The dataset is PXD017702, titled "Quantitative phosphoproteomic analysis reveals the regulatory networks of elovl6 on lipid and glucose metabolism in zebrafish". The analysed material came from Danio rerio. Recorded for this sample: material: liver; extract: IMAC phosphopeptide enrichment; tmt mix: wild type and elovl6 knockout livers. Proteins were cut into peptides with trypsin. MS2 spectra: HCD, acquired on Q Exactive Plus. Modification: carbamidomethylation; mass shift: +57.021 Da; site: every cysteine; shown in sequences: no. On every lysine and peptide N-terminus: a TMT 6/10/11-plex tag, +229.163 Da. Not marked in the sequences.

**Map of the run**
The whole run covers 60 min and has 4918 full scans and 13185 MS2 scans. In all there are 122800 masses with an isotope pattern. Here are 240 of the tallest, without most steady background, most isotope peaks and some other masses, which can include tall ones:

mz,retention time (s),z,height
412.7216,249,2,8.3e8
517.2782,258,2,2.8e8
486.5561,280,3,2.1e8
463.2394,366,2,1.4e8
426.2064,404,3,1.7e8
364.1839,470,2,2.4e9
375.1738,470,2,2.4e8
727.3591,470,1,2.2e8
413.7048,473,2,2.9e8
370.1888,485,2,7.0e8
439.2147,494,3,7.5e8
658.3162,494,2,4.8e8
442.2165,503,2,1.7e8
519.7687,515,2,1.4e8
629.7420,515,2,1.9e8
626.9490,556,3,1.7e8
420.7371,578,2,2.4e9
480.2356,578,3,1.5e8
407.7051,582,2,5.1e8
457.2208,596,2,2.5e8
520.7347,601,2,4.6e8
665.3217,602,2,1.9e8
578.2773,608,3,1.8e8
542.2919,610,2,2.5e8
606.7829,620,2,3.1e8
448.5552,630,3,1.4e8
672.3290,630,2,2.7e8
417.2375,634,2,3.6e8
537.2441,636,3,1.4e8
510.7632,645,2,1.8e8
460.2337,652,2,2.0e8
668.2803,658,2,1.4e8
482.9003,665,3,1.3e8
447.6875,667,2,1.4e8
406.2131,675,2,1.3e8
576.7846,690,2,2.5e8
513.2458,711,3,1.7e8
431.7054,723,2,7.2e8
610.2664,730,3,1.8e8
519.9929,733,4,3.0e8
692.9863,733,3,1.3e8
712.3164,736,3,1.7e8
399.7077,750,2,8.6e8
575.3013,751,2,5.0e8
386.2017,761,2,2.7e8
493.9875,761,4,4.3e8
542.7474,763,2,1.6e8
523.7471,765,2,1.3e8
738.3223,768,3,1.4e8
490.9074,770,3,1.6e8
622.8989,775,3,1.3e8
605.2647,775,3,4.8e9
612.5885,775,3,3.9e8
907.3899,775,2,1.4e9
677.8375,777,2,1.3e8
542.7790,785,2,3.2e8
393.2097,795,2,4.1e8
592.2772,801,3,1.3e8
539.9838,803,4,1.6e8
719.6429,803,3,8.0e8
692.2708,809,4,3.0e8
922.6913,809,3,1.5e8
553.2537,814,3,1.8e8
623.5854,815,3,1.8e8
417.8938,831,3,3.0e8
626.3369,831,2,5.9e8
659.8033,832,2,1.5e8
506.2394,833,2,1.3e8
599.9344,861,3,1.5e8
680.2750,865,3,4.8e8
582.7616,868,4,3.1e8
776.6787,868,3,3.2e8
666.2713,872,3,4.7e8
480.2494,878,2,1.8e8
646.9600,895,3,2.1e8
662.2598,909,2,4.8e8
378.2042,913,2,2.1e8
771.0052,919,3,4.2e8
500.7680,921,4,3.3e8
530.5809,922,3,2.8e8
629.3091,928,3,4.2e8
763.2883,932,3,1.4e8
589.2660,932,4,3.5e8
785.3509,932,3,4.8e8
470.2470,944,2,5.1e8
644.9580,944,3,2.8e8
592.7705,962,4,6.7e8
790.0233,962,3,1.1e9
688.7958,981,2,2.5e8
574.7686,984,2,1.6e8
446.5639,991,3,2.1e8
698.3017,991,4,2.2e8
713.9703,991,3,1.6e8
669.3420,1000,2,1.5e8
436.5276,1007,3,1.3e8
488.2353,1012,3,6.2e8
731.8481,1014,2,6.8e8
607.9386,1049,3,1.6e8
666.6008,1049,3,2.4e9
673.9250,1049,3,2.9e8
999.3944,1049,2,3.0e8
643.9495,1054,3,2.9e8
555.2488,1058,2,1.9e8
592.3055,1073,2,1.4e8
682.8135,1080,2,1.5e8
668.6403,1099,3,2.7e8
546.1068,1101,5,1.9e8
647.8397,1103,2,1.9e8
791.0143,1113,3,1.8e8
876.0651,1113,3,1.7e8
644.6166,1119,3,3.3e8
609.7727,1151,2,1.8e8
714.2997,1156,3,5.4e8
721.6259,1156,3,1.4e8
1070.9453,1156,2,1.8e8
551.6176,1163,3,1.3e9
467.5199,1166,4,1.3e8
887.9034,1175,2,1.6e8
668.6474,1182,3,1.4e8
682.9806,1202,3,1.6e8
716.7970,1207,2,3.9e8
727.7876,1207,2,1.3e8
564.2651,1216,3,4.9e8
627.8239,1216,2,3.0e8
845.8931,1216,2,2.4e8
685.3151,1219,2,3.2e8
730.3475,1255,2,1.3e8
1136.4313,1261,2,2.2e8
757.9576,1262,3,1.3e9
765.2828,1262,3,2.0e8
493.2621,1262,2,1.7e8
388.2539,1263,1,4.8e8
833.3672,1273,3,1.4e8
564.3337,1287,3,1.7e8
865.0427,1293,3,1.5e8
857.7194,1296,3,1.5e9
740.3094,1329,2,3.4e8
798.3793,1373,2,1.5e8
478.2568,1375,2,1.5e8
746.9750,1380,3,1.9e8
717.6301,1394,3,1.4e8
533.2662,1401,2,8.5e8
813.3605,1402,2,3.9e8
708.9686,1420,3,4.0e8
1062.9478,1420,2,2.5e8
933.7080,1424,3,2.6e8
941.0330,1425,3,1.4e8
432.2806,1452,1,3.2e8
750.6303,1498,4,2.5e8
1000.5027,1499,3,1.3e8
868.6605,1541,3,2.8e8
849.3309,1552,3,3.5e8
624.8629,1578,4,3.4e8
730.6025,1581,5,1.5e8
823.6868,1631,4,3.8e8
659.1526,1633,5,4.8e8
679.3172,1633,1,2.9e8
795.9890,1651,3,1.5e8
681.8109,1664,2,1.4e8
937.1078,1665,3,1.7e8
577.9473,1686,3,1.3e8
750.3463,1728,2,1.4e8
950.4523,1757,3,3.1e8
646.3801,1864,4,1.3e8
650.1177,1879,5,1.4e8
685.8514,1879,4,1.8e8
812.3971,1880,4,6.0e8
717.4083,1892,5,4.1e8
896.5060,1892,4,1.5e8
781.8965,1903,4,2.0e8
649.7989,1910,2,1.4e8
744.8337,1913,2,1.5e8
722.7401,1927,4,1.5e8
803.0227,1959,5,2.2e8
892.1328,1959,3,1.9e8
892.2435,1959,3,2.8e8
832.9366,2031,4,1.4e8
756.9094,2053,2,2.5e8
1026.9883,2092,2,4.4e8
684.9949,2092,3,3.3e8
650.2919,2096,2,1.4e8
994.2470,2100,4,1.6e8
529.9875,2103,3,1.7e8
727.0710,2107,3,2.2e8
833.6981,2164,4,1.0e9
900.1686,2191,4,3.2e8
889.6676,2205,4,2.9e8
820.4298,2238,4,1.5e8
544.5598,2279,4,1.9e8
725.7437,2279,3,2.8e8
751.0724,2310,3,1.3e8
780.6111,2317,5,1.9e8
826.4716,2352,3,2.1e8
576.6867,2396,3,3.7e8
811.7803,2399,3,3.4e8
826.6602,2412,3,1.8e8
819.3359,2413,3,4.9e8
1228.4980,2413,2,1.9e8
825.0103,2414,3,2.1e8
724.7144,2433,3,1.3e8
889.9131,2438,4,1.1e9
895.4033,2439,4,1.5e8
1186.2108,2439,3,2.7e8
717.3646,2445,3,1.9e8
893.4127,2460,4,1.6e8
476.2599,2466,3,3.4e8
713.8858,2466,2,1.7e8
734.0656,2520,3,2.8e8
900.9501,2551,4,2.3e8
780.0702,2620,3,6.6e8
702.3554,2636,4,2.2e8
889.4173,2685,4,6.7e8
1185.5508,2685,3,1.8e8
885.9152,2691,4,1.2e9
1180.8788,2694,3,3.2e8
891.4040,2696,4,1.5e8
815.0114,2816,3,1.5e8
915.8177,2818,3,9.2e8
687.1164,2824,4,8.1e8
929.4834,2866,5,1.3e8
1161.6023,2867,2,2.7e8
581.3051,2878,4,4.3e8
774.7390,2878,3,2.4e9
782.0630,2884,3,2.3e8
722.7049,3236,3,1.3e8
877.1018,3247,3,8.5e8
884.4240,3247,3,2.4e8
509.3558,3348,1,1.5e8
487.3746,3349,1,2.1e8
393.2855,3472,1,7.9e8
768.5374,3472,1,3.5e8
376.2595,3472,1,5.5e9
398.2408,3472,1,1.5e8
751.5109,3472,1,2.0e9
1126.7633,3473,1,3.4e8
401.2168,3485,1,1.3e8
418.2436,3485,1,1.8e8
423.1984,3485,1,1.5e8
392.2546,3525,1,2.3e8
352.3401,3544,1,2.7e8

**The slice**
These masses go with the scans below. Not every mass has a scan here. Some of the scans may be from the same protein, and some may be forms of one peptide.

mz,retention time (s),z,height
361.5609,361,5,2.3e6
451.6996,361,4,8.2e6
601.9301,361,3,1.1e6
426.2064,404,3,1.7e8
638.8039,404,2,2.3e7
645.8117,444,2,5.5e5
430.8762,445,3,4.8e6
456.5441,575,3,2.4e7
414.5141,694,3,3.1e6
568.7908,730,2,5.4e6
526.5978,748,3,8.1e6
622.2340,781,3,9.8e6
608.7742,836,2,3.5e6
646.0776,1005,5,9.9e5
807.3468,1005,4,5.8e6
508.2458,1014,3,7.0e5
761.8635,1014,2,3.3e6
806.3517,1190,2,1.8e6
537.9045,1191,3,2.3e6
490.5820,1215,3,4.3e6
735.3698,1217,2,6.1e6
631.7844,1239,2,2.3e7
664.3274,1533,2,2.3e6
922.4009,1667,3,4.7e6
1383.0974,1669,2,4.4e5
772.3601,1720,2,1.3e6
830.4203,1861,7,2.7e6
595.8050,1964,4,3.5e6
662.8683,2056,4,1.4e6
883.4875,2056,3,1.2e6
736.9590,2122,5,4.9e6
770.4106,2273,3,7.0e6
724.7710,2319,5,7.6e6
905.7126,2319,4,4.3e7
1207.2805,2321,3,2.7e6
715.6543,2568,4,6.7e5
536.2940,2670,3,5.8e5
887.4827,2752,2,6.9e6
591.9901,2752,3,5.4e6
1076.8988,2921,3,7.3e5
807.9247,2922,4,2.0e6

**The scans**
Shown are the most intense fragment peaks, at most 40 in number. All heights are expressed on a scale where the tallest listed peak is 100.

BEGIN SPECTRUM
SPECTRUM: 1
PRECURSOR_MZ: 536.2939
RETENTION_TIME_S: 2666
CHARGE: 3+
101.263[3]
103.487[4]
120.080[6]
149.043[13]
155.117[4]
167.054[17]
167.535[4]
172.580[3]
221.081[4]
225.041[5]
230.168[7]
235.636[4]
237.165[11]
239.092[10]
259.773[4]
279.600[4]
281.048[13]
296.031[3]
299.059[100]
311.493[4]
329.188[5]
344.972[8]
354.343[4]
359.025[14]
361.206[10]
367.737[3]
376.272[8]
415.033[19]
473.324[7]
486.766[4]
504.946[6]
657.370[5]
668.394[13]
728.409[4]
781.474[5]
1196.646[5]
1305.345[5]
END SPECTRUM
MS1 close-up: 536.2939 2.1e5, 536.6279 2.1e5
What it could be:
1) MPPLLADS[+79.9663]PK, probability 99%
Matched peaks:
376.272 → y_1
473.324 → y_2
237.165 → y_2++
361.206 → b_1
668.394 → b_4
781.474 → b_5
657.370 → y_4-H3PO4
329.188 → y_4-H3PO4++
728.409 → y_5-H3PO4
230.168 → intact tag

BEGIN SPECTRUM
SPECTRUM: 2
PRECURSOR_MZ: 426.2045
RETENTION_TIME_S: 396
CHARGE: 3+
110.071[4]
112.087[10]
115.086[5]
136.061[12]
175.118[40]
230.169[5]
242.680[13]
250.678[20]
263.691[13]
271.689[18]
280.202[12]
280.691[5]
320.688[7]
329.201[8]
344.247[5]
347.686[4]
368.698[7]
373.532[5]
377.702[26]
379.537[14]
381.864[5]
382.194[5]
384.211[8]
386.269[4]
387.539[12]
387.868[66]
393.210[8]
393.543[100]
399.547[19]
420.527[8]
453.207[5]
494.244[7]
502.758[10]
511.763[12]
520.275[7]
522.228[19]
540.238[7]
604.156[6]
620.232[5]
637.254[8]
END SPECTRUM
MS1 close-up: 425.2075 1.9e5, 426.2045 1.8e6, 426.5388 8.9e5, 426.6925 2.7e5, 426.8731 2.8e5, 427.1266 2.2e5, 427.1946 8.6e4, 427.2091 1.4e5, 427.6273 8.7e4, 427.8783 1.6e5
What it could be:
1) RRDS[+79.9663]YDR, probability 98%
Matched peaks:
175.118 → y_1
453.207 → y_3
386.269 → b_1
271.689 → b_2++
329.201 → b_3++
522.228 → y_4-H3PO4
637.254 → y_5-H3PO4
320.688 → b_3-NH3++
502.758 → b_6-H3PO4++
393.543 → prec-H3PO4+++
420.527 → prec-NH3+++
112.087 → immonium R-NH3
230.169 → intact tag

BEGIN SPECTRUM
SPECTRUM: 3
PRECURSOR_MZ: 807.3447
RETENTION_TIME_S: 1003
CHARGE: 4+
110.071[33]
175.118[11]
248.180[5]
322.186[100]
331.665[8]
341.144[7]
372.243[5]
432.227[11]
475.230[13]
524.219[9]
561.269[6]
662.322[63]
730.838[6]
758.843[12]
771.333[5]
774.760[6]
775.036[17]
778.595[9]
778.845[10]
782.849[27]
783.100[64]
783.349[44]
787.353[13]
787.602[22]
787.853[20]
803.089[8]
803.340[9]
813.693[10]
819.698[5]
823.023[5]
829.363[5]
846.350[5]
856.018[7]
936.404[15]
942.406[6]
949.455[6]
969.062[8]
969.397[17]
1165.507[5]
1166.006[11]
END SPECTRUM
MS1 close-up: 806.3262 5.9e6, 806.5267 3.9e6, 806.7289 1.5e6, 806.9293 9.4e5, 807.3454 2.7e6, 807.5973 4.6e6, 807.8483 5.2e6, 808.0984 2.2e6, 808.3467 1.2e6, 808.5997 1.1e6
What it could be:
1) SDEYRS[+79.9663]PNYHQGGGGGGGGGGGGGHPQDFR, probability 90%
Matched peaks:
175.118 → y_1
322.186 → y_2
662.322 → y_5
331.665 → y_5++
432.227 → b_2
561.269 → b_3
524.219 → b_6++
969.062 → b_28+++
949.455 → b_6-H3PO4
475.230 → b_6-H3PO4++
730.838 → b_10-H3PO4++
1165.507 → b_24-H3PO4++
782.849 → prec-H3PO4++++
803.089 → prec-NH3++++
341.144 → int. PQD
110.071 → immonium H
783.100 → prec-H3PO4++++ isotope
783.349 → prec-H3PO4++++ 2nd isotope
803.340 → prec-NH3++++ isotope
969.397 → b_28+++ isotope
1166.006 → b_24-H3PO4++ isotope

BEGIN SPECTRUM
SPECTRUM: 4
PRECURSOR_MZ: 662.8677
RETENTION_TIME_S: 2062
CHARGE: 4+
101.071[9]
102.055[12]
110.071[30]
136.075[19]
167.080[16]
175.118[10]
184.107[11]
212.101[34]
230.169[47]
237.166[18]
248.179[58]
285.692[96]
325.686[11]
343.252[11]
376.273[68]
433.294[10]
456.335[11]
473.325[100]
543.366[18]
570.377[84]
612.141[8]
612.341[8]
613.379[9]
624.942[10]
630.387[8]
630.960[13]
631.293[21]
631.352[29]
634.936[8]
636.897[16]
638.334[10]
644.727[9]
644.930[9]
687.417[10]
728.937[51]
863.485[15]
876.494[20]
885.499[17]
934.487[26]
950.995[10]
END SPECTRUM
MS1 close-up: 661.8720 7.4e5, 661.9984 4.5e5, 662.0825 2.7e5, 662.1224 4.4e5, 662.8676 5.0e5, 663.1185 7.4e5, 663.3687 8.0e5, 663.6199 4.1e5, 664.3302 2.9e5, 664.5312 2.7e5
What it could be:
1) LLSPSTSKTT[+79.9663]PTDPNPPK, probability 90%
Matched peaks:
376.273 → y_1
473.325 → y_2
237.166 → y_2++
570.377 → y_3
285.692 → y_3++
343.252 → b_1
456.335 → b_2
543.366 → b_3
636.897 → b_8++
687.417 → b_9++
934.487 → b_13++
728.937 → b_10-H3PO4++
885.499 → b_13-H3PO4++
184.107 → int. PN-CO
212.101 → int. PN
230.169 → intact tag

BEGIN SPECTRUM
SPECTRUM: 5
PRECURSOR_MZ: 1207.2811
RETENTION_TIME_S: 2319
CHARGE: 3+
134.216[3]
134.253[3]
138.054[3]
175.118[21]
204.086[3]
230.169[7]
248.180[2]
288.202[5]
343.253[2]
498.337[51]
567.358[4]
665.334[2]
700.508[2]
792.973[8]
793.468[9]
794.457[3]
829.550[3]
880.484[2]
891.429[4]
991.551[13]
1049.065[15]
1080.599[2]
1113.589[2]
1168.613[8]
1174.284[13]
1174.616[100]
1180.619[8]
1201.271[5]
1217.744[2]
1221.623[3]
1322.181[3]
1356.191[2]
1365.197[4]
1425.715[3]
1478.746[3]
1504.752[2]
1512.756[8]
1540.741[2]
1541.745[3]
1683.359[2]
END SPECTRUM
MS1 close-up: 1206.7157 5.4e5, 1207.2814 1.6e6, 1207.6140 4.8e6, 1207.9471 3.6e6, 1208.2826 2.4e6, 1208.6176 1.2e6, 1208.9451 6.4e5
What it could be:
1) LKETLSSPGGRPQGDDESESLSPES[+79.9663]PLLR, probability 99%
Matched peaks:
175.118 → y_1
288.202 → y_2
498.337 → y_4
665.334 → y_5
891.429 → y_7
343.253 → b_1
700.508 → b_2
829.550 → b_3
1217.744 → b_7
792.973 → b_11++
991.551 → b_15++
1049.065 → b_16++
1113.589 → b_17++
1221.623 → b_19++
1365.197 → b_22++
567.358 → y_5-H3PO4
880.484 → y_8-H3PO4
1080.599 → y_10-H3PO4
1425.715 → y_13-H3PO4
1540.741 → y_14-H3PO4
1356.191 → b_22-H2O++
1512.756 → b_25-H3PO4++
1174.616 → prec-H3PO4+++
1201.271 → prec-H2O+++
230.169 → intact tag
793.468 → b_11++ isotope
1541.745 → y_14-H3PO4 isotope

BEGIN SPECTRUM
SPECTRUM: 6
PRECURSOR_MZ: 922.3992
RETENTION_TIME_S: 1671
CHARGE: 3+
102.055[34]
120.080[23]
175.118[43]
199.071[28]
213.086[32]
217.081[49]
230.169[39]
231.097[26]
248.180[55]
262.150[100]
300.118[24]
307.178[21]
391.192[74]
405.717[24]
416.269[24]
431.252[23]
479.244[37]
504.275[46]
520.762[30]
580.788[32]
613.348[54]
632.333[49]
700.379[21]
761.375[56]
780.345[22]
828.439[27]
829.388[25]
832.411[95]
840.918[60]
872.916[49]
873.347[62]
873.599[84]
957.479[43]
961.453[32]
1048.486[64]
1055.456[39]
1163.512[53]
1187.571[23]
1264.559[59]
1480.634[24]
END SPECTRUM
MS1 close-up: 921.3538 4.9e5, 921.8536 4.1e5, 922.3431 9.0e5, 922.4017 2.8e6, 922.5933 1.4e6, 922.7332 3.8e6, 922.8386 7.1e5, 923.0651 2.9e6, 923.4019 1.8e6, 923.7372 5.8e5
What it could be:
1) SVS[+79.9663]QSQETESETDSEAEQIESR, probability 95%
Matched peaks:
175.118 → y_1
262.150 → y_2
391.192 → y_3
504.275 → y_4
632.333 → y_5
761.375 → y_6
832.411 → y_7
961.453 → y_8
1048.486 → y_9
1163.512 → y_10
1264.559 → y_11
1480.634 → y_13
416.269 → b_2
1055.456 → b_7
613.348 → b_4-H3PO4
700.379 → b_5-H3PO4
780.345 → b_5-H2O
828.439 → b_6-H3PO4
957.479 → b_7-H3PO4
1187.571 → b_9-H3PO4
199.071 → int. ES-H2O
213.086 → int. ET-H2O
217.081 → int. ES
231.097 → int. ET
102.055 → immonium E
230.169 → intact tag

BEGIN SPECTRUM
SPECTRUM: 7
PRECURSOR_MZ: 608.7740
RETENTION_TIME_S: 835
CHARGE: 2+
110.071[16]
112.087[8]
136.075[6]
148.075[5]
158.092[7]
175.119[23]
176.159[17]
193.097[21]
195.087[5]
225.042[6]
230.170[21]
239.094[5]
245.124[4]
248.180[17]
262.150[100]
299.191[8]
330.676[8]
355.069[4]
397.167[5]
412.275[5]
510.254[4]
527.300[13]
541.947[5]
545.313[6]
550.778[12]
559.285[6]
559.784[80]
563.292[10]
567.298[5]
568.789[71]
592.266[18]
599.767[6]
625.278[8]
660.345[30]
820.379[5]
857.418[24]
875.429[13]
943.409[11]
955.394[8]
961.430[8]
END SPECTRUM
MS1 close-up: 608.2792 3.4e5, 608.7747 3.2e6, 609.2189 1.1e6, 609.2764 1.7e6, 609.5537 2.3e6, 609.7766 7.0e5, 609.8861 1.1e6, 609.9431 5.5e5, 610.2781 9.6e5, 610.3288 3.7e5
What it could be:
1) S[+79.9663]IDSQDSR, probability 99%
Matched peaks:
175.119 → y_1
262.150 → y_2
592.266 → y_5
820.379 → y_7
397.167 → b_1
510.254 → b_2
625.278 → b_3
955.394 → b_6
158.092 → y_1-NH3
245.124 → y_2-NH3
412.275 → b_2-H3PO4
527.300 → b_3-H3PO4
857.418 → b_6-H3PO4
559.784 → prec-H3PO4++
599.767 → prec-H2O++
112.087 → immonium R-NH3
230.170 → intact tag

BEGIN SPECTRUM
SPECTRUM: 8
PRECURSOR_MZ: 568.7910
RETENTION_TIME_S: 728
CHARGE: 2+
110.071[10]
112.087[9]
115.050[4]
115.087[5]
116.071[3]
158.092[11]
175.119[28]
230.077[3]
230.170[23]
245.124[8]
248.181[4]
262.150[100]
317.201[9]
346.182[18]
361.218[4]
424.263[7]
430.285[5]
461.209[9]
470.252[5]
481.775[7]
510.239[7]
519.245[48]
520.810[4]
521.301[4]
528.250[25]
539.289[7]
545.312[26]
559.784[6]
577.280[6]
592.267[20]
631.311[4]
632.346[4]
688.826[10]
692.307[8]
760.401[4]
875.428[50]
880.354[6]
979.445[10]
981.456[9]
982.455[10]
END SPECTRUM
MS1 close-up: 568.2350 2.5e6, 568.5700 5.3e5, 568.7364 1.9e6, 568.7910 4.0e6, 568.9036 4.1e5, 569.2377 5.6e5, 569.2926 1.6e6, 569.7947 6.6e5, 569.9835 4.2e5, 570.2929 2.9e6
Against scan 7, the neutral mass is about 79.97 Da lighter. Shared peaks include scan 7's y_1, y_2 and y_5. Shifted by that mass: that scan's b_1 to 317.201, b_2 to 430.285, b_3 to 545.312, b_6 to 875.428.
What it could be:
1) SIDSQDSR, probability 99%
Matched peaks:
175.119 → y_1
262.150 → y_2
592.267 → y_5
317.201 → b_1
430.285 → b_2
545.312 → b_3
632.346 → b_4
760.401 → b_5
875.428 → b_6
158.092 → y_1-NH3
245.124 → y_2-NH3
559.784 → prec-H2O++
112.087 → immonium R-NH3
230.170 → intact tag

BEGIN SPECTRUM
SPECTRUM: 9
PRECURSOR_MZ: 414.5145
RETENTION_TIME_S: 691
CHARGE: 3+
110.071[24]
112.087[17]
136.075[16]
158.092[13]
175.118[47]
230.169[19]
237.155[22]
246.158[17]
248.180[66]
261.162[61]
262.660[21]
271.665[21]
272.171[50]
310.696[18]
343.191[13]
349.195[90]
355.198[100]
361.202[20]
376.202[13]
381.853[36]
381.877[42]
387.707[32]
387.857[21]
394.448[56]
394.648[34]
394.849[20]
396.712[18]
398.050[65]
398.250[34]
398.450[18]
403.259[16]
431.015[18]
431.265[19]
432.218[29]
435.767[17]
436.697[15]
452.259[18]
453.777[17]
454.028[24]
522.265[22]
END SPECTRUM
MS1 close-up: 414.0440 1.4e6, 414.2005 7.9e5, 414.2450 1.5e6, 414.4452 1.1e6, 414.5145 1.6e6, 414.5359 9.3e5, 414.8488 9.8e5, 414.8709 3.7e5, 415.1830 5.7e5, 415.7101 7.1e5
What it could be:
1) SRS[+79.9663]YS[+79.9663]PR, probability 60%
2) S[+79.9663]RSYS[+79.9663]PR, probability 20%
3) SRSY[+79.9663]S[+79.9663]PR, probability 10%
Too few site-determining ions to place the modification firmly.
Matched peaks, taking the likeliest candidate:
175.118 → y_1
272.171 → y_2
237.155 → b_2++
158.092 → y_1-NH3
271.665 → b_3-H3PO4++
436.697 → b_5-H3PO4++
381.853 → prec-H3PO4+++
112.087 → immonium R-NH3
136.075 → immonium Y
230.169 → intact tag

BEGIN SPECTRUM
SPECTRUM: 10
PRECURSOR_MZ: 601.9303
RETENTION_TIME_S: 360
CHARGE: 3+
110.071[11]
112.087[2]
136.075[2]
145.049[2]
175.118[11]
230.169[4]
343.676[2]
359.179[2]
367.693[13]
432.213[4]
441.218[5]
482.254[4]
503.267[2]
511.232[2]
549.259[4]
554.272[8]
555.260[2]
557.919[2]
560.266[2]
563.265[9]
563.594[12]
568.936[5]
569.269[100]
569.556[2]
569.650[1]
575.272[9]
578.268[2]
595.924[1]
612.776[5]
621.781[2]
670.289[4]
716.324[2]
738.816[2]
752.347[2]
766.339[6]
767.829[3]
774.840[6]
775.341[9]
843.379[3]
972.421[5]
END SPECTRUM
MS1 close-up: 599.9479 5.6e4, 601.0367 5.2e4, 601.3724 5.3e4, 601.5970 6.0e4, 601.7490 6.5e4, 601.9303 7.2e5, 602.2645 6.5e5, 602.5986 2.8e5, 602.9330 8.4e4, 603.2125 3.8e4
What it could be:
1) HDS[+79.9663]YEEHRHER, probability 99%
Matched peaks:
175.118 → y_1
441.218 → y_3
367.693 → y_5++
432.213 → y_6++
578.268 → y_8++
482.254 → b_2
359.179 → y_5-NH3++
612.776 → y_9-H3PO4++
670.289 → y_10-H3PO4++
843.379 → b_5-H3PO4
972.421 → b_6-H3PO4
766.339 → b_10-H3PO4++
569.269 → prec-H3PO4+++
595.924 → prec-H2O+++
560.266 → int. EHRH
110.071 → immonium H
112.087 → immonium R-NH3
136.075 → immonium Y
230.169 → intact tag

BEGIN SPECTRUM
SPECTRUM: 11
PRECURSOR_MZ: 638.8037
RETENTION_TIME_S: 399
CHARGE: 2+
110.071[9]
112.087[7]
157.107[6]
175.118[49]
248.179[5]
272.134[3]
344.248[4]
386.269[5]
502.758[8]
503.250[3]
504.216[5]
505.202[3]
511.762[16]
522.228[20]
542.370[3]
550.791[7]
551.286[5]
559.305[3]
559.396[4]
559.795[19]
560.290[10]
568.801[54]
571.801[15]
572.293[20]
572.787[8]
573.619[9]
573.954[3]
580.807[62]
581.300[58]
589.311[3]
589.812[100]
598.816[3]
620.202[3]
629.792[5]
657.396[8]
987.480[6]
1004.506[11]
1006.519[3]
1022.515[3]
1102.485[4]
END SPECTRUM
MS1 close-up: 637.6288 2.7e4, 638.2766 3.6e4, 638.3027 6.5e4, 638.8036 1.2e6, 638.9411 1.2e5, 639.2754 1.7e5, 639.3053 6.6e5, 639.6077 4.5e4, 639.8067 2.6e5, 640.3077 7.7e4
What it could be:
1) RRDS[+79.9663]YDR, probability 99%
Matched peaks:
175.118 → y_1
620.202 → y_4
386.269 → b_1
542.370 → b_2
657.396 → b_3
1102.485 → b_6
157.107 → y_1-H2O
272.134 → y_2-H2O
522.228 → y_4-H3PO4
1004.506 → b_6-H3PO4
502.758 → b_6-H3PO4++
589.812 → prec-H3PO4++
629.792 → prec-H2O++
112.087 → immonium R-NH3

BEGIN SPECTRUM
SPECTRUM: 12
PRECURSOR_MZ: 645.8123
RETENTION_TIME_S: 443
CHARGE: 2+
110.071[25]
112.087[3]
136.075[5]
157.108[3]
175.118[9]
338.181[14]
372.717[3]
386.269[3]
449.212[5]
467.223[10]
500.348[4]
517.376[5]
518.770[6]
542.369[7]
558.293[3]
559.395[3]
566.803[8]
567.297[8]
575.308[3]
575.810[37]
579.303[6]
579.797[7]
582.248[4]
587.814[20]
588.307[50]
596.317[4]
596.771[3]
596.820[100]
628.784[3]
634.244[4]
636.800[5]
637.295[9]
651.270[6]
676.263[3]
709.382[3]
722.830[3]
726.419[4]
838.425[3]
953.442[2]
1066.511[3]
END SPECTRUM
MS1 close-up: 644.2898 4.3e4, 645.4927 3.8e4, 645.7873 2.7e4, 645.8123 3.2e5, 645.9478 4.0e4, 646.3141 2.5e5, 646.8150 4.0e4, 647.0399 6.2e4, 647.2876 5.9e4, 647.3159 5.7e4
What it could be:
1) RRS[+79.9663]DEYR, probability 99%
Matched peaks:
175.118 → y_1
338.181 → y_2
467.223 → y_3
582.248 → y_4
386.269 → b_1
542.369 → b_2
953.442 → b_5
157.108 → y_1-H2O
449.212 → y_3-H2O
651.270 → y_5-H3PO4
726.419 → b_4-H3PO4
596.820 → prec-H3PO4++
636.800 → prec-H2O++
637.295 → prec-NH3++
112.087 → immonium R-NH3
136.075 → immonium Y

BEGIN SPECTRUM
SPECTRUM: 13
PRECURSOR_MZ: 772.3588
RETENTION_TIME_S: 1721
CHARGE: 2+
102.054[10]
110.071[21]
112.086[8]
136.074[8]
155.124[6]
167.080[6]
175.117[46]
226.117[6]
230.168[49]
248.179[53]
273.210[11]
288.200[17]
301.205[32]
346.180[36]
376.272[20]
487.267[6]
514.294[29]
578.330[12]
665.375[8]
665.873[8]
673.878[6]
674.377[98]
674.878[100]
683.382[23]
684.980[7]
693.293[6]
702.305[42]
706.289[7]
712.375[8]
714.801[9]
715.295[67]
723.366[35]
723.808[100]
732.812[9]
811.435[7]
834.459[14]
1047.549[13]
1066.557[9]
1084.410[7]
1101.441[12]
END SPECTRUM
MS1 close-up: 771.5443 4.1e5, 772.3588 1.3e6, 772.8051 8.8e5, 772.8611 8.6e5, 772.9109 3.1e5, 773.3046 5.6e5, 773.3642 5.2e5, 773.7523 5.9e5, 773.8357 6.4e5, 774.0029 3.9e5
What it could be:
1) APAGVAS[+79.9663]S[+79.9663]PELR, probability 90%
Matched peaks:
175.117 → y_1
288.200 → y_2
514.294 → y_4
301.205 → b_1
273.210 → a_1
723.366 → prec-H3PO4++
102.054 → immonium E
112.086 → immonium R-NH3
230.168 → intact tag

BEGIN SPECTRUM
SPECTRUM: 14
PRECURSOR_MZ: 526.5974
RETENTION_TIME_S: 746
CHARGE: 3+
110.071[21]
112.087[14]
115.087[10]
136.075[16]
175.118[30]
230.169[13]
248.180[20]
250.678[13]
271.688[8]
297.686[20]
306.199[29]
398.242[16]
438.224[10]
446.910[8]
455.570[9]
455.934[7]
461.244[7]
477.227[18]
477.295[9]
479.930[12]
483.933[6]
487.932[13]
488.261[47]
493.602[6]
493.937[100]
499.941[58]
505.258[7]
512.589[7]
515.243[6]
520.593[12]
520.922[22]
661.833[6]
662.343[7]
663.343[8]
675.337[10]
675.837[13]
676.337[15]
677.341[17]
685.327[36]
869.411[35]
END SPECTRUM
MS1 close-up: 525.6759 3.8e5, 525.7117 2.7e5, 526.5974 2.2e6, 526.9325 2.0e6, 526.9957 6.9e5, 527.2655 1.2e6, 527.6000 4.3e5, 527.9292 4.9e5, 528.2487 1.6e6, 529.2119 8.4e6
What it could be:
1) RRS[+79.9663]PSPYYSR, probability 90%
Matched peaks:
175.118 → y_1
685.327 → y_5
869.411 → y_7
271.688 → b_2++
306.199 → b_3-H3PO4++
398.242 → b_5-H3PO4++
438.224 → b_5-H2O++
493.937 → prec-H3PO4+++
520.593 → prec-H2O+++
520.922 → prec-NH3+++
112.087 → immonium R-NH3
136.075 → immonium Y
230.169 → intact tag

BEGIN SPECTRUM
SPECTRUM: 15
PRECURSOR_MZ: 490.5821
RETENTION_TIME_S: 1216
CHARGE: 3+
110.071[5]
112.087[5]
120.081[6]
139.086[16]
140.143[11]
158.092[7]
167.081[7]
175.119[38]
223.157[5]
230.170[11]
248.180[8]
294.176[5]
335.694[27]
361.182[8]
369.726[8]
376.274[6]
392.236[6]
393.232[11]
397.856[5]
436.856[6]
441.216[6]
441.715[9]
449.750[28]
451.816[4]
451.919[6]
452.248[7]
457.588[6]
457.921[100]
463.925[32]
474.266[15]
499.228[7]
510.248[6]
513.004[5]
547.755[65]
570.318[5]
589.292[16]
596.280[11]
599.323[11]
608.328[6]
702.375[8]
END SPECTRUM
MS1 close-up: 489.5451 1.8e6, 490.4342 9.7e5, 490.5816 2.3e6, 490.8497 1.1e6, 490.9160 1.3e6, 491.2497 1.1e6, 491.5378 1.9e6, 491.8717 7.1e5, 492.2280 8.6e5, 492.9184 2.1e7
What it could be:
1) RSNT[+79.9663]LDIADR, probability 95%
Matched peaks:
175.119 → y_1
361.182 → y_3
474.266 → y_4
589.292 → y_5
702.375 → y_6
294.176 → b_3++
158.092 → y_1-NH3
570.318 → b_3-NH3
335.694 → b_4-H3PO4++
392.236 → b_5-H3PO4++
449.750 → b_6-H3PO4++
599.323 → b_9-H3PO4++
457.921 → prec-H3PO4+++
112.087 → immonium R-NH3
230.170 → intact tag

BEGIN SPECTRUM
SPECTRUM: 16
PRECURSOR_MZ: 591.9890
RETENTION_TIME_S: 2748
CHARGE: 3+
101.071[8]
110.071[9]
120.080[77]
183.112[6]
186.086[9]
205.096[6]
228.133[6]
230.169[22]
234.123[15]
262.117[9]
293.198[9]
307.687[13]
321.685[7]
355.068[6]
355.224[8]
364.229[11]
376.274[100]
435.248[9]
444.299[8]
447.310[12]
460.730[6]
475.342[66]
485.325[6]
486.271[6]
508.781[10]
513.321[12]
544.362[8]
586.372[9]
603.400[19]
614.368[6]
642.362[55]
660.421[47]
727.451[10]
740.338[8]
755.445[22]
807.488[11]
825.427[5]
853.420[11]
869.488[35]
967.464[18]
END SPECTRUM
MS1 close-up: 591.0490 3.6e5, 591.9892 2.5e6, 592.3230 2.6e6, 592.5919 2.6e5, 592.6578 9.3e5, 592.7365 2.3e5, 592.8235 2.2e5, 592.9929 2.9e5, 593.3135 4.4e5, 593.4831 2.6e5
What it could be:
1) TLS[+79.9663]EINFGQVK, probability 95%
Matched peaks:
376.274 → y_1
475.342 → y_2
603.400 → y_3
660.421 → y_4
807.488 → y_5
444.299 → b_2
740.338 → b_4
853.420 → b_5
967.464 → b_6
586.372 → y_3-NH3
513.321 → b_3-H3PO4
642.362 → b_4-H3PO4
755.445 → b_5-H3PO4
869.488 → b_6-H3PO4
825.427 → a_5
186.086 → int. GQ
205.096 → int. FG
228.133 → int. IN
234.123 → int. NF-CO
262.117 → int. NF
101.071 → immonium Q
120.080 → immonium F
230.169 → intact tag

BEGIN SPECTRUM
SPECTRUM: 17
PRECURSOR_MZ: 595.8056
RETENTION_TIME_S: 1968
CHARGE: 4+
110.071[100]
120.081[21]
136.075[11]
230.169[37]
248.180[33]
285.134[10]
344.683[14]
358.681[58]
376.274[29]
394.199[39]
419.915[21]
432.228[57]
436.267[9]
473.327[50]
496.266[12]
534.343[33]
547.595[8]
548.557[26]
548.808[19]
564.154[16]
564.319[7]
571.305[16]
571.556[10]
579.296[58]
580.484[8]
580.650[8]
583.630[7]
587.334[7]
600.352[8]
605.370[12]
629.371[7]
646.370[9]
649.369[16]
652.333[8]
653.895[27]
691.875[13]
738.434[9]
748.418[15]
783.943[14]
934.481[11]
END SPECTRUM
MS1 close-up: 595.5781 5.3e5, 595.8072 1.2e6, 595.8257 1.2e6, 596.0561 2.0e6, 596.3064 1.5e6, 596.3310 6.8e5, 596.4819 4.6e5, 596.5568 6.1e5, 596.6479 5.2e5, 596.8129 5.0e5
What it could be:
1) SDFHAIKCS[+79.9663]FDGTK, probability 99%
Matched peaks:
376.274 → y_1
534.343 → y_3
649.369 → y_4
432.228 → b_2
579.296 → b_3
358.681 → b_4++
394.199 → b_5++
629.371 → b_7++
419.915 → b_7+++
691.875 → y_8-H3PO4++
748.418 → y_9-H3PO4++
783.943 → y_10-H3PO4++
571.305 → prec-H3PO4++++
285.134 → int. FH
110.071 → immonium H
120.081 → immonium F
230.169 → intact tag
571.556 → prec-H3PO4++++ isotope

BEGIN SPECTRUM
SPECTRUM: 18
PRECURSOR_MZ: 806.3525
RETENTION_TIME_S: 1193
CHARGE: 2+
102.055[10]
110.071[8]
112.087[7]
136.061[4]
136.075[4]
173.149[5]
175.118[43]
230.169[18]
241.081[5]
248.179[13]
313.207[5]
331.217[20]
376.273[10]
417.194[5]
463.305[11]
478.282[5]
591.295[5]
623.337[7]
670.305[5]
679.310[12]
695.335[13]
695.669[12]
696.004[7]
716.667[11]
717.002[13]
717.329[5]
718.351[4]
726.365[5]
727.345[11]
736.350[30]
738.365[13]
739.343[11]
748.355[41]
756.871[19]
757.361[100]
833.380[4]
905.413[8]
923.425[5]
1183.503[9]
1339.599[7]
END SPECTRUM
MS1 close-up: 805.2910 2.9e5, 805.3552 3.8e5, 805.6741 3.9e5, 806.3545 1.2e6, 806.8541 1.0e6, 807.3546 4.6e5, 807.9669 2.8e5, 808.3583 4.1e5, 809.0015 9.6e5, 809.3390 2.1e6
What it could be:
1) T[+79.9663]FSNEDYDRR, probability 40%
2) TFS[+79.9663]NEDYDRR, probability 30%
3) TFSNEDY[+79.9663]DRR, probability 15%
Too few site-determining ions to place the modification firmly.
Matched peaks, taking the likeliest candidate:
175.118 → y_1
331.217 → y_2
313.207 → y_2-H2O
591.295 → y_4-H2O
905.413 → b_6-H3PO4
1183.503 → b_8-H3PO4
1339.599 → b_9-H3PO4
670.305 → b_9-H3PO4++
757.361 → prec-H3PO4++
102.055 → immonium E
112.087 → immonium R-NH3
136.075 → immonium Y
230.169 → intact tag

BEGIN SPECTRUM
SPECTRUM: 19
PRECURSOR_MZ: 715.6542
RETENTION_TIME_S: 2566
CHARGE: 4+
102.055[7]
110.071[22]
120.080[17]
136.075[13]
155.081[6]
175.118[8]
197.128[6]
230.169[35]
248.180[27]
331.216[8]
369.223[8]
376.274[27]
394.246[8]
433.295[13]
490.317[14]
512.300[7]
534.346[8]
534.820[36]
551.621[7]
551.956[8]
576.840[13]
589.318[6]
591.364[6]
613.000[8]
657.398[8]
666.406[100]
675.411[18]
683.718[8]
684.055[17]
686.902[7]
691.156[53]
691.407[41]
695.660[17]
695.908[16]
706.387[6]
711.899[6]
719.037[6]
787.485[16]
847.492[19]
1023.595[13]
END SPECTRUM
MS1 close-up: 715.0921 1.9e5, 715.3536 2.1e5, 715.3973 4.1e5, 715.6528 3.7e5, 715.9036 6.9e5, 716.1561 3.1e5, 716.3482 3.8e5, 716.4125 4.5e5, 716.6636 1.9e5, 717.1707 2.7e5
What it could be:
1) TALTLGRGS[+79.9663]PSKEPPVFTLPPR, probability 50%
2) TALT[+79.9663]LGRGSPSKEPPVFTLPPR, probability 10%
Too few site-determining ions to place the modification firmly.
Matched peaks, taking the likeliest candidate:
175.118 → y_1
369.223 → y_3
1023.595 → y_9
512.300 → y_9++
847.492 → y_13++
331.216 → b_1
613.000 → b_13+++
534.820 → b_9-H3PO4++
691.156 → prec-H3PO4++++
102.055 → immonium E
120.080 → immonium F
230.169 → intact tag
691.407 → prec-H3PO4++++ isotope

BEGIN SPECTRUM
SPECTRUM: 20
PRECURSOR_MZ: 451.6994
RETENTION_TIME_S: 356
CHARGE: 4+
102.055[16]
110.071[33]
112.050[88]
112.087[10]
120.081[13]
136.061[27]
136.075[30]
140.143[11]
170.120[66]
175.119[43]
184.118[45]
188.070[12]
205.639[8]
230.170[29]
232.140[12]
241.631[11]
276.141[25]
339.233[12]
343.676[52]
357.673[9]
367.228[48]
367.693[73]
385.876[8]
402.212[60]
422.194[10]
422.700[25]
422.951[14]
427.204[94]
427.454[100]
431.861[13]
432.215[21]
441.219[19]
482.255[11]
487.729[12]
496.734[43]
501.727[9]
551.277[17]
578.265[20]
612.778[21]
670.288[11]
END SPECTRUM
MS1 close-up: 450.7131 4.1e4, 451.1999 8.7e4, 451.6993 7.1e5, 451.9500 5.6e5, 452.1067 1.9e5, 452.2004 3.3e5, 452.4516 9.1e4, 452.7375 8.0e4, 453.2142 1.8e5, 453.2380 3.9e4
The same neutral mass as scan 10, in a different charge state and at about the same time. The peaks in common include that scan's b_2, y_1, y_3, y_5++, y_6++ and y_8++.
What it could be:
1) HDS[+79.9663]YEEHRHER, probability 99%
Matched peaks:
175.119 → y_1
441.219 → y_3
367.693 → y_5++
432.215 → y_6++
496.734 → y_7++
578.265 → y_8++
367.228 → b_1
184.118 → b_1++
482.255 → b_2
241.631 → b_2++
487.729 → y_7-H2O++
612.778 → y_9-H3PO4++
670.288 → y_10-H3PO4++
551.277 → b_3-H3PO4
276.141 → b_3-H3PO4++
357.673 → b_4-H3PO4++
422.194 → b_5-H3PO4++
339.233 → a_1
427.204 → prec-H3PO4++++
102.055 → immonium E
110.071 → immonium H
112.087 → immonium R-NH3
136.075 → immonium Y
230.170 → intact tag
427.454 → prec-H3PO4++++ isotope

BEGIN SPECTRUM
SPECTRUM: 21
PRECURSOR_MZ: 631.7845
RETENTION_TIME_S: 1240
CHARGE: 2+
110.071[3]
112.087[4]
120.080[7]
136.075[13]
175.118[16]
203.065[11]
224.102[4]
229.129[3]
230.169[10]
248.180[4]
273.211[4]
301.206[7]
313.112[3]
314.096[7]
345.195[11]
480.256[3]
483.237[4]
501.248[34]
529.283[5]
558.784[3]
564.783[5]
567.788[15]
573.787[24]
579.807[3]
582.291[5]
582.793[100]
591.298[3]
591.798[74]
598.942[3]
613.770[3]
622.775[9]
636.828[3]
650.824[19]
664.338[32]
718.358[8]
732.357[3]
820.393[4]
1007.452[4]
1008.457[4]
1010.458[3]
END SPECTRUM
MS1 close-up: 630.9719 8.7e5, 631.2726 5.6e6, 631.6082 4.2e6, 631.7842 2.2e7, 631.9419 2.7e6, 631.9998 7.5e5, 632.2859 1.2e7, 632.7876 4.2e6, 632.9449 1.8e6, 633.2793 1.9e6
What it could be:
1) DSS[+79.9663]PSSFAR, probability 85%
2) DS[+79.9663]SPSSFAR, probability 15%
Too few site-determining ions to place the modification firmly.
Matched peaks, taking the likeliest candidate:
175.118 → y_1
480.256 → y_4
664.338 → y_6
345.195 → b_1
229.129 → y_2-NH3
820.393 → y_8-H3PO4
501.248 → b_3-H3PO4
582.793 → prec-H3PO4++
622.775 → prec-H2O++
112.087 → immonium R-NH3
120.080 → immonium F
230.169 → intact tag

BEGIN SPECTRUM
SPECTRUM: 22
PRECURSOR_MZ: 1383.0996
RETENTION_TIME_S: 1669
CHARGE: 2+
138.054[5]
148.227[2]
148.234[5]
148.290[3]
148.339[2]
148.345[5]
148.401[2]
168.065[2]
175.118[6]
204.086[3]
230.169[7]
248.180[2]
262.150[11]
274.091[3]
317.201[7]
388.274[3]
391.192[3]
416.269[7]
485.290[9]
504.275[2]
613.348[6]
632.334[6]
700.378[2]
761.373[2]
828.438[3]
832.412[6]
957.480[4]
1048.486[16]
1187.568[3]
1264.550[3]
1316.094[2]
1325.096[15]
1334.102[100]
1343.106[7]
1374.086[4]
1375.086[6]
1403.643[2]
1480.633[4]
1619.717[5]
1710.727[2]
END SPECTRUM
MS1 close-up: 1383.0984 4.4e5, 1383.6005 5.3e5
The same neutral mass as scan 6, in a different charge state and at about the same time. Shared peaks include that scan's y_3, y_4, y_5, y_6, y_7, y_9, y_11 and y_13.
What it could be:
1) SVS[+79.9663]QSQETESETDSEAEQIESR, probability 95%
2) SVSQS[+79.9663]QETESETDSEAEQIESR, probability 5%
Too few site-determining ions to place the modification firmly.
Matched peaks, taking the likeliest candidate:
175.118 → y_1
262.150 → y_2
391.192 → y_3
504.275 → y_4
632.334 → y_5
761.373 → y_6
832.412 → y_7
1048.486 → y_9
1264.550 → y_11
1480.633 → y_13
1710.727 → y_15
317.201 → b_1
416.269 → b_2
485.290 → b_3-H3PO4
613.348 → b_4-H3PO4
700.378 → b_5-H3PO4
828.438 → b_6-H3PO4
957.480 → b_7-H3PO4
1187.568 → b_9-H3PO4
1403.643 → b_11-H3PO4
1619.717 → b_13-H3PO4
388.274 → a_2
1334.102 → prec-H3PO4++
1374.086 → prec-H2O++
230.169 → intact tag

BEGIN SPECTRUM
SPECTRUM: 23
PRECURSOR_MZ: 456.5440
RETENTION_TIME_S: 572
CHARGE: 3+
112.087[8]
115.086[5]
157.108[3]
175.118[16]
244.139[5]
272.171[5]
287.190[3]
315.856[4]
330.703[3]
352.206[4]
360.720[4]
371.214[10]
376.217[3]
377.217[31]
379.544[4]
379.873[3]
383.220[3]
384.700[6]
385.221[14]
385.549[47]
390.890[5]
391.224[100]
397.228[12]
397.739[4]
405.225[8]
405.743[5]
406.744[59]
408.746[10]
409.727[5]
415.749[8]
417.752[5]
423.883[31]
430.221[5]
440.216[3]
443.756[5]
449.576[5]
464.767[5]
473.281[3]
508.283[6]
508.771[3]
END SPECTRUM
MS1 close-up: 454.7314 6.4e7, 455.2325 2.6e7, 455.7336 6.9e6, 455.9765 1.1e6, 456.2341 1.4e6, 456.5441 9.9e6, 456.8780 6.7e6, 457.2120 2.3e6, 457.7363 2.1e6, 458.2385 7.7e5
What it could be:
1) GPYRS[+79.9663]RS[+79.9663]R, probability 50%
2) GPY[+79.9663]RSRS[+79.9663]R, probability 10%
Too few site-determining ions to place the modification firmly.
Matched peaks, taking the likeliest candidate:
175.118 → y_1
287.190 → b_1
352.206 → b_4++
157.108 → y_1-H2O
244.139 → y_2-H3PO4
464.767 → b_6-H3PO4++
423.883 → prec-H3PO4+++
112.087 → immonium R-NH3

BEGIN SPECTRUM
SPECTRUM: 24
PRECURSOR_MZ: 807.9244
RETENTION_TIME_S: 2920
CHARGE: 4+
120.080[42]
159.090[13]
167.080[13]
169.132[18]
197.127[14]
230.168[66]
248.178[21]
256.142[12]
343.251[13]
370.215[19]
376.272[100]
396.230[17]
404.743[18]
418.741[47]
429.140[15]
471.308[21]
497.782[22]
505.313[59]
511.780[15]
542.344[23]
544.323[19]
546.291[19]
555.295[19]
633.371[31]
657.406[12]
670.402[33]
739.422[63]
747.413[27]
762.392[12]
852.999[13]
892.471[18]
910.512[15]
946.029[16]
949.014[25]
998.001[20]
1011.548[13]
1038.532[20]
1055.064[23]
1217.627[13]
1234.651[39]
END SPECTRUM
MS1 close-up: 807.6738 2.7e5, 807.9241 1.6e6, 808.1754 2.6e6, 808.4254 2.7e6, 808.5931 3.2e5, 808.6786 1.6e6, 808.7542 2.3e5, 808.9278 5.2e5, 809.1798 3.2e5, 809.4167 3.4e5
What it could be:
1) IQAQS[+79.9663]PWSMADKIPVSGFNQEK, probability 99%
Matched peaks:
376.272 → y_1
505.313 → y_2
633.371 → y_3
747.413 → y_4
1038.532 → y_7
1234.651 → y_9
852.999 → y_11++
910.512 → y_12++
946.029 → y_13++
1011.548 → y_14++
1055.064 → y_15++
343.251 → b_1
471.308 → b_2
542.344 → b_3
670.402 → b_4
998.001 → b_13++
1217.627 → y_9-NH3
739.422 → b_5-H3PO4
892.471 → b_12-H3PO4++
949.014 → b_13-H3PO4++
169.132 → int. PV-CO
197.127 → int. PV
544.323 → int. ADK
657.406 → int. ADKI
120.080 → immonium F
159.090 → immonium W
230.168 → intact tag

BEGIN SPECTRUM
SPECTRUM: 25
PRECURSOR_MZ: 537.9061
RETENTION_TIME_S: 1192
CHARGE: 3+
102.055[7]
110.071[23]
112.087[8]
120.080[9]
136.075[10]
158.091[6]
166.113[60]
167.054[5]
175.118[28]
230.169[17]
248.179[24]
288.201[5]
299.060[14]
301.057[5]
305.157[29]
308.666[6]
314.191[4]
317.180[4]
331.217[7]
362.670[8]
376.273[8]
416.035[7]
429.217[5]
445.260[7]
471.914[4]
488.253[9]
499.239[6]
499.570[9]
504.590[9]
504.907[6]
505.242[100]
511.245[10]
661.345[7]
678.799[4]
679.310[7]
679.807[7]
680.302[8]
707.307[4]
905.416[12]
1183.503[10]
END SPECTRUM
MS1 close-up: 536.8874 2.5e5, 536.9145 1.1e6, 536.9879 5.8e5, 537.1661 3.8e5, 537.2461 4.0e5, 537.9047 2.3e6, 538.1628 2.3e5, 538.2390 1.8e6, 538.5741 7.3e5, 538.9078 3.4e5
What it could be:
1) T[+79.9663]FSNEDYDRR, probability 70%
2) TFS[+79.9663]NEDYDRR, probability 30%
Too few site-determining ions to place the modification firmly.
Matched peaks, taking the likeliest candidate:
175.118 → y_1
331.217 → y_2
166.113 → y_2++
305.157 → y_4++
362.670 → y_5++
158.091 → y_1-NH3
314.191 → y_2-NH3
429.217 → y_3-NH3
707.307 → y_5-NH3
661.345 → b_4-H3PO4
905.416 → b_6-H3PO4
1183.503 → b_8-H3PO4
505.242 → prec-H3PO4+++
102.055 → immonium E
112.087 → immonium R-NH3
120.080 → immonium F
136.075 → immonium Y
230.169 → intact tag

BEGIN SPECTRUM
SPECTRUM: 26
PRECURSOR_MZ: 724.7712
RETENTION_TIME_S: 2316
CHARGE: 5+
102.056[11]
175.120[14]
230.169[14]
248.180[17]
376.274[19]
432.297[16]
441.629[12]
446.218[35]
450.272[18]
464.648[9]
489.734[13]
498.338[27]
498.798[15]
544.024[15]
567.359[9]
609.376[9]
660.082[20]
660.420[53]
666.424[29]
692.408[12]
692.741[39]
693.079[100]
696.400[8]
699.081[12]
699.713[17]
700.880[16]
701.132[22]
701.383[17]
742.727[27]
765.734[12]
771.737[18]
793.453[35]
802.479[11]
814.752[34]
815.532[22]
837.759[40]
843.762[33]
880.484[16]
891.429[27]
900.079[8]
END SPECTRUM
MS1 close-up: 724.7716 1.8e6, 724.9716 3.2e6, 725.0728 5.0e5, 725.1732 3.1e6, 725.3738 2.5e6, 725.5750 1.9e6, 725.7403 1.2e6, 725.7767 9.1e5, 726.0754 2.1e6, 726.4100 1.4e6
Same neutral mass as scan 5, in a different charge state and at about the same time. The peaks in common include that scan's y_1, y_4 and y_7.
What it could be:
1) LKETLSSPGGRPQGDDESESLSPES[+79.9663]PLLR, probability 90%
Matched peaks:
175.120 → y_1
498.338 → y_4
891.429 → y_7
446.218 → y_7++
489.734 → y_8++
609.376 → b_7++
699.713 → b_16+++
742.727 → b_17+++
771.737 → b_18+++
814.752 → b_19+++
843.762 → b_20+++
567.359 → y_5-H3PO4
696.400 → y_6-H3PO4
793.453 → y_7-H3PO4
880.484 → y_8-H3PO4
102.056 → immonium E
230.169 → intact tag

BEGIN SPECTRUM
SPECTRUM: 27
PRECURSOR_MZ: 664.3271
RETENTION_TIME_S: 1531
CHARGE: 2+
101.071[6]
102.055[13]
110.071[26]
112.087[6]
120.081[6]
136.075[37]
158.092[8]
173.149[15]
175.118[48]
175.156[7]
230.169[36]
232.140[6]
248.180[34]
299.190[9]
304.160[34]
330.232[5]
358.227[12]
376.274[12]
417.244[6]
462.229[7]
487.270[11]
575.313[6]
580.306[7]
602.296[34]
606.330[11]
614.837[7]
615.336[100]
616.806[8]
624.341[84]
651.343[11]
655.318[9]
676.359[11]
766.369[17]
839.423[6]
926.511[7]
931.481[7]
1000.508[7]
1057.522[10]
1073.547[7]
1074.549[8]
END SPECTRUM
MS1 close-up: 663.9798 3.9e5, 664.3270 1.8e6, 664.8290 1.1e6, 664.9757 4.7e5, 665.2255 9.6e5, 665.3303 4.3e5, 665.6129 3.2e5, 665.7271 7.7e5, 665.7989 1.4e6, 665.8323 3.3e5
What it could be:
1) S[+79.9663]LQSVAEER, probability 90%
Matched peaks:
175.118 → y_1
304.160 → y_2
931.481 → y_8
158.092 → y_1-NH3
926.511 → b_7-H3PO4
615.336 → prec-H3PO4++
655.318 → prec-H2O++
101.071 → immonium Q
102.055 → immonium E
112.087 → immonium R-NH3
230.169 → intact tag

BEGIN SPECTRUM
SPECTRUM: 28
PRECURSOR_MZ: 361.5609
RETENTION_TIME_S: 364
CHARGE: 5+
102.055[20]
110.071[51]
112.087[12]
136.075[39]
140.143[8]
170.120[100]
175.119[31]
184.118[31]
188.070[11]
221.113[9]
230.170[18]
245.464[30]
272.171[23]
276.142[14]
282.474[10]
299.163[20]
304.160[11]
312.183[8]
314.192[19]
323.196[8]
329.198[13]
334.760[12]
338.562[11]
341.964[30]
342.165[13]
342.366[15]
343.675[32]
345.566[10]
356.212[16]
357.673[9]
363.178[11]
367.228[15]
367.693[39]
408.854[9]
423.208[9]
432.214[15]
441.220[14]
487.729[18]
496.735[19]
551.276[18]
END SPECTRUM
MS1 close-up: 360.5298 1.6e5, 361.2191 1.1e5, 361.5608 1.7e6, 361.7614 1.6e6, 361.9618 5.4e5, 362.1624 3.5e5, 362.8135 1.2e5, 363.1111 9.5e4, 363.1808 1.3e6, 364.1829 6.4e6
Same neutral mass as scan 20, in a different charge state and at about the same time. The peaks in common include scan 20's b_1, b_1++, y_1, y_3, y_5++, y_6++ and y_7++.
What it could be:
1) HDS[+79.9663]YEEHRHER, probability 98%
Matched peaks:
175.119 → y_1
304.160 → y_2
441.220 → y_3
221.113 → y_3++
299.163 → y_4++
367.693 → y_5++
245.464 → y_5+++
432.214 → y_6++
496.735 → y_7++
367.228 → b_1
184.118 → b_1++
423.208 → y_3-H2O
487.729 → y_7-H2O++
551.276 → b_3-H3PO4
276.142 → b_3-H3PO4++
357.673 → b_4-H3PO4++
341.964 → prec-H3PO4^5
102.055 → immonium E
110.071 → immonium H
112.087 → immonium R-NH3
136.075 → immonium Y
230.170 → intact tag
342.165 → prec-H3PO4^5 isotope
342.366 → prec-H3PO4^5 2nd isotope

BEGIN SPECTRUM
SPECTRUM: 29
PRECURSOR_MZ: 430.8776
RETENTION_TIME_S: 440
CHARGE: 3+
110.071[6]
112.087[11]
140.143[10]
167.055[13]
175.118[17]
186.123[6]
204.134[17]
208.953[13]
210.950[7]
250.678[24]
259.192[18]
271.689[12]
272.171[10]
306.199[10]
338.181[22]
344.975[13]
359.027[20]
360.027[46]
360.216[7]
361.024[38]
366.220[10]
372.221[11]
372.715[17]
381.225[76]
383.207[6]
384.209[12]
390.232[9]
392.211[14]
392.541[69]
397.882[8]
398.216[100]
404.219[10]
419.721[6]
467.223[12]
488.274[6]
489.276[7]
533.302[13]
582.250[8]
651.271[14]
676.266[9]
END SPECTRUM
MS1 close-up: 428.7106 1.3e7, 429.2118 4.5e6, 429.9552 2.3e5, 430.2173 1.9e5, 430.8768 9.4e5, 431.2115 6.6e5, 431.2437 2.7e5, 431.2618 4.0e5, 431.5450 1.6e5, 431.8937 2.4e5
Same neutral mass as scan 12, at another charge and at about the same time. Recurring here: that scan's y_1, y_2, y_3 and y_4.
What it could be:
1) RRS[+79.9663]DEYR, probability 99%
Matched peaks:
175.118 → y_1
338.181 → y_2
467.223 → y_3
582.250 → y_4
271.689 → b_2++
651.271 → y_5-H3PO4
306.199 → b_3-H3PO4++
398.216 → prec-H3PO4+++
112.087 → immonium R-NH3

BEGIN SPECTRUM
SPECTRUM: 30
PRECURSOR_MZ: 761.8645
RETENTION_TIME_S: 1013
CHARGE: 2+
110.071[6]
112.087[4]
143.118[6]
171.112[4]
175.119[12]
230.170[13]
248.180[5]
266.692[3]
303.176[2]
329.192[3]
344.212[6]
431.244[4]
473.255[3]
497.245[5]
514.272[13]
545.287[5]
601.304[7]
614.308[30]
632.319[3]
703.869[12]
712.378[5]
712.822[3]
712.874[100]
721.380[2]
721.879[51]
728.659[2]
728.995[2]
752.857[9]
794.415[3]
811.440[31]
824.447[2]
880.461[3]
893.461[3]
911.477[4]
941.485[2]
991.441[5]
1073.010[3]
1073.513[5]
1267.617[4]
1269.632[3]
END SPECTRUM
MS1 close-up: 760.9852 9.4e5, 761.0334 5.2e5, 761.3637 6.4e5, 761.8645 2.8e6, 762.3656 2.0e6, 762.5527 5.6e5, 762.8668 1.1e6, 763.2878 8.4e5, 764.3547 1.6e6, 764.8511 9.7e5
What it could be:
1) NSNS[+79.9663]PLSPNQR, probability 99%
Matched peaks:
175.119 → y_1
303.176 → y_2
514.272 → y_4
601.304 → y_5
811.440 → y_7
344.212 → b_1
431.244 → b_2
545.287 → b_3
497.245 → y_4-NH3
794.415 → y_7-NH3
880.461 → y_8-H3PO4
614.308 → b_4-H3PO4
824.447 → b_6-H3PO4
911.477 → b_7-H3PO4
991.441 → b_7-H2O
712.874 → prec-H3PO4++
752.857 → prec-H2O++
112.087 → immonium R-NH3
230.170 → intact tag

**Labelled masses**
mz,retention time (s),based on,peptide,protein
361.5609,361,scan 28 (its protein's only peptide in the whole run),HDS[+79.9663]YEEHRHER,prrc2b (rests on one peptide)
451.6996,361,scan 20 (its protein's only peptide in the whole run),HDS[+79.9663]YEEHRHER,prrc2b (rests on one peptide)
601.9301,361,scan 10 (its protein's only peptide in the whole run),HDS[+79.9663]YEEHRHER,prrc2b (rests on one peptide)
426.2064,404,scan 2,RRDS[+79.9663]YDR,a variant or close relative of tra2a
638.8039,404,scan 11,RRDS[+79.9663]YDR,a variant or close relative of tra2a
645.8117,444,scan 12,RRS[+79.9663]DEYR,chd2
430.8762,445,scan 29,RRS[+79.9663]DEYR,chd2
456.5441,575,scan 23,GPYRS[+79.9663]RS[+79.9663]R (uncertain),"a variant or close relative of tra2a, if the peptide is right"
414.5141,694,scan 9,SRS[+79.9663]YS[+79.9663]PR (site uncertain),tra2a (or a close relative)
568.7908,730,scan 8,SIDSQDSR,itsn1
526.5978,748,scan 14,RRS[+79.9663]PSPYYSR,tra2a
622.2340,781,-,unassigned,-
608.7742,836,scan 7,S[+79.9663]IDSQDSR,itsn1
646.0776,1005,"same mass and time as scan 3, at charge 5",SDEYRS[+79.9663]PNYHQGGGGGGGGGGGGGHPQDFR,chd2
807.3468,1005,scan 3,SDEYRS[+79.9663]PNYHQGGGGGGGGGGGGGHPQDFR,chd2
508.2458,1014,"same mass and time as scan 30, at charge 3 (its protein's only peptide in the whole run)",NSNS[+79.9663]PLSPNQR,irf2bp2a (rests on one peptide)
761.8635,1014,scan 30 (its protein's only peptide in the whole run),NSNS[+79.9663]PLSPNQR,irf2bp2a (rests on one peptide)
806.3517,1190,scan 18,T[+79.9663]FSNEDYDRR (site uncertain),ppp1r9ala
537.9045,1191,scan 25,T[+79.9663]FSNEDYDRR (site uncertain),ppp1r9ala
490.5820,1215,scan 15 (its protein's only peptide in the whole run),RSNT[+79.9663]LDIADR,fryl (rests on one peptide)
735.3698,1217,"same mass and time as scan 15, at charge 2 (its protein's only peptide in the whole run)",RSNT[+79.9663]LDIADR,fryl (rests on one peptide)
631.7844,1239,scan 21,DSS[+79.9663]PSSFAR (site uncertain),ppp1r9ala
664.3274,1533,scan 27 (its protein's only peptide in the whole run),S[+79.9663]LQSVAEER,rpl15 (rests on one peptide)
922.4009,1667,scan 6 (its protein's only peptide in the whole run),SVS[+79.9663]QSQETESETDSEAEQIESR,plin2 (rests on one peptide)
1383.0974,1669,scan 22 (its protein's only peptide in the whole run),SVS[+79.9663]QSQETESETDSEAEQIESR (site uncertain),plin2 (rests on one peptide)
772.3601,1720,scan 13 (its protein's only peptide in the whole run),APAGVAS[+79.9663]S[+79.9663]PELR,ppp4r2b (rests on one peptide)
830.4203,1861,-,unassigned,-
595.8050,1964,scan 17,SDFHAIKCS[+79.9663]FDGTK,ppp1r9ala
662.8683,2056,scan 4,LLSPSTSKTT[+79.9663]PTDPNPPK,itsn1
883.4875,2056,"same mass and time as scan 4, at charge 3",LLSPSTSKTT[+79.9663]PTDPNPPK,itsn1
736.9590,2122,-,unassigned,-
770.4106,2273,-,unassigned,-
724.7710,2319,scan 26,LKETLSSPGGRPQGDDESESLSPES[+79.9663]PLLR,ppp1r9ala
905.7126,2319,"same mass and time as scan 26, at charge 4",LKETLSSPGGRPQGDDESESLSPES[+79.9663]PLLR,ppp1r9ala
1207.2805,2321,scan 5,LKETLSSPGGRPQGDDESESLSPES[+79.9663]PLLR,ppp1r9ala
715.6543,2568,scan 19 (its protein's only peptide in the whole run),TALTLGRGS[+79.9663]PSKEPPVFTLPPR (uncertain),"mylka, if the peptide is right (rests on one peptide)"
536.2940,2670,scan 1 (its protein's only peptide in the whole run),MPPLLADS[+79.9663]PK,prkaa2 (rests on one peptide)
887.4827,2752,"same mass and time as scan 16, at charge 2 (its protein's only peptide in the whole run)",TLS[+79.9663]EINFGQVK,map4k3a (rests on one peptide)
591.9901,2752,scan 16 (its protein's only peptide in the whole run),TLS[+79.9663]EINFGQVK,map4k3a (rests on one peptide)
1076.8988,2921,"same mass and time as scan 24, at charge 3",IQAQS[+79.9663]PWSMADKIPVSGFNQEK,itsn1
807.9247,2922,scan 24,IQAQS[+79.9663]PWSMADKIPVSGFNQEK,itsn1

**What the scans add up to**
- Scans 2, 9, 11 and 14: 3 peptides of Transformer-2 protein homolog alpha (tra2a, Q7T2A0) or of its close relatives. Scan 23 may belong here too.
- Scans 3, 12 and 29: 2 peptides of Chromodomain-helicase-DNA-binding protein 2 isoform X1 (chd2, A0A8M9PQC3). These scans cover residues 1716-1747 of its 1817 residues.
- Scans 4, 7, 8 and 24: 3 peptides of Intersectin-1 (itsn1, A0A8M2BIP7). These scans cover residues 637-644, 705-726 and 1163-1180 of its 1751 residues.
- Scans 5, 17, 18, 21, 25 and 26: 4 peptides of Neurabin-1 (ppp1r9ala, E7F571). These scans cover residues 24-37, 557-566, 960-988 and 1036-1044 of its 1332 residues.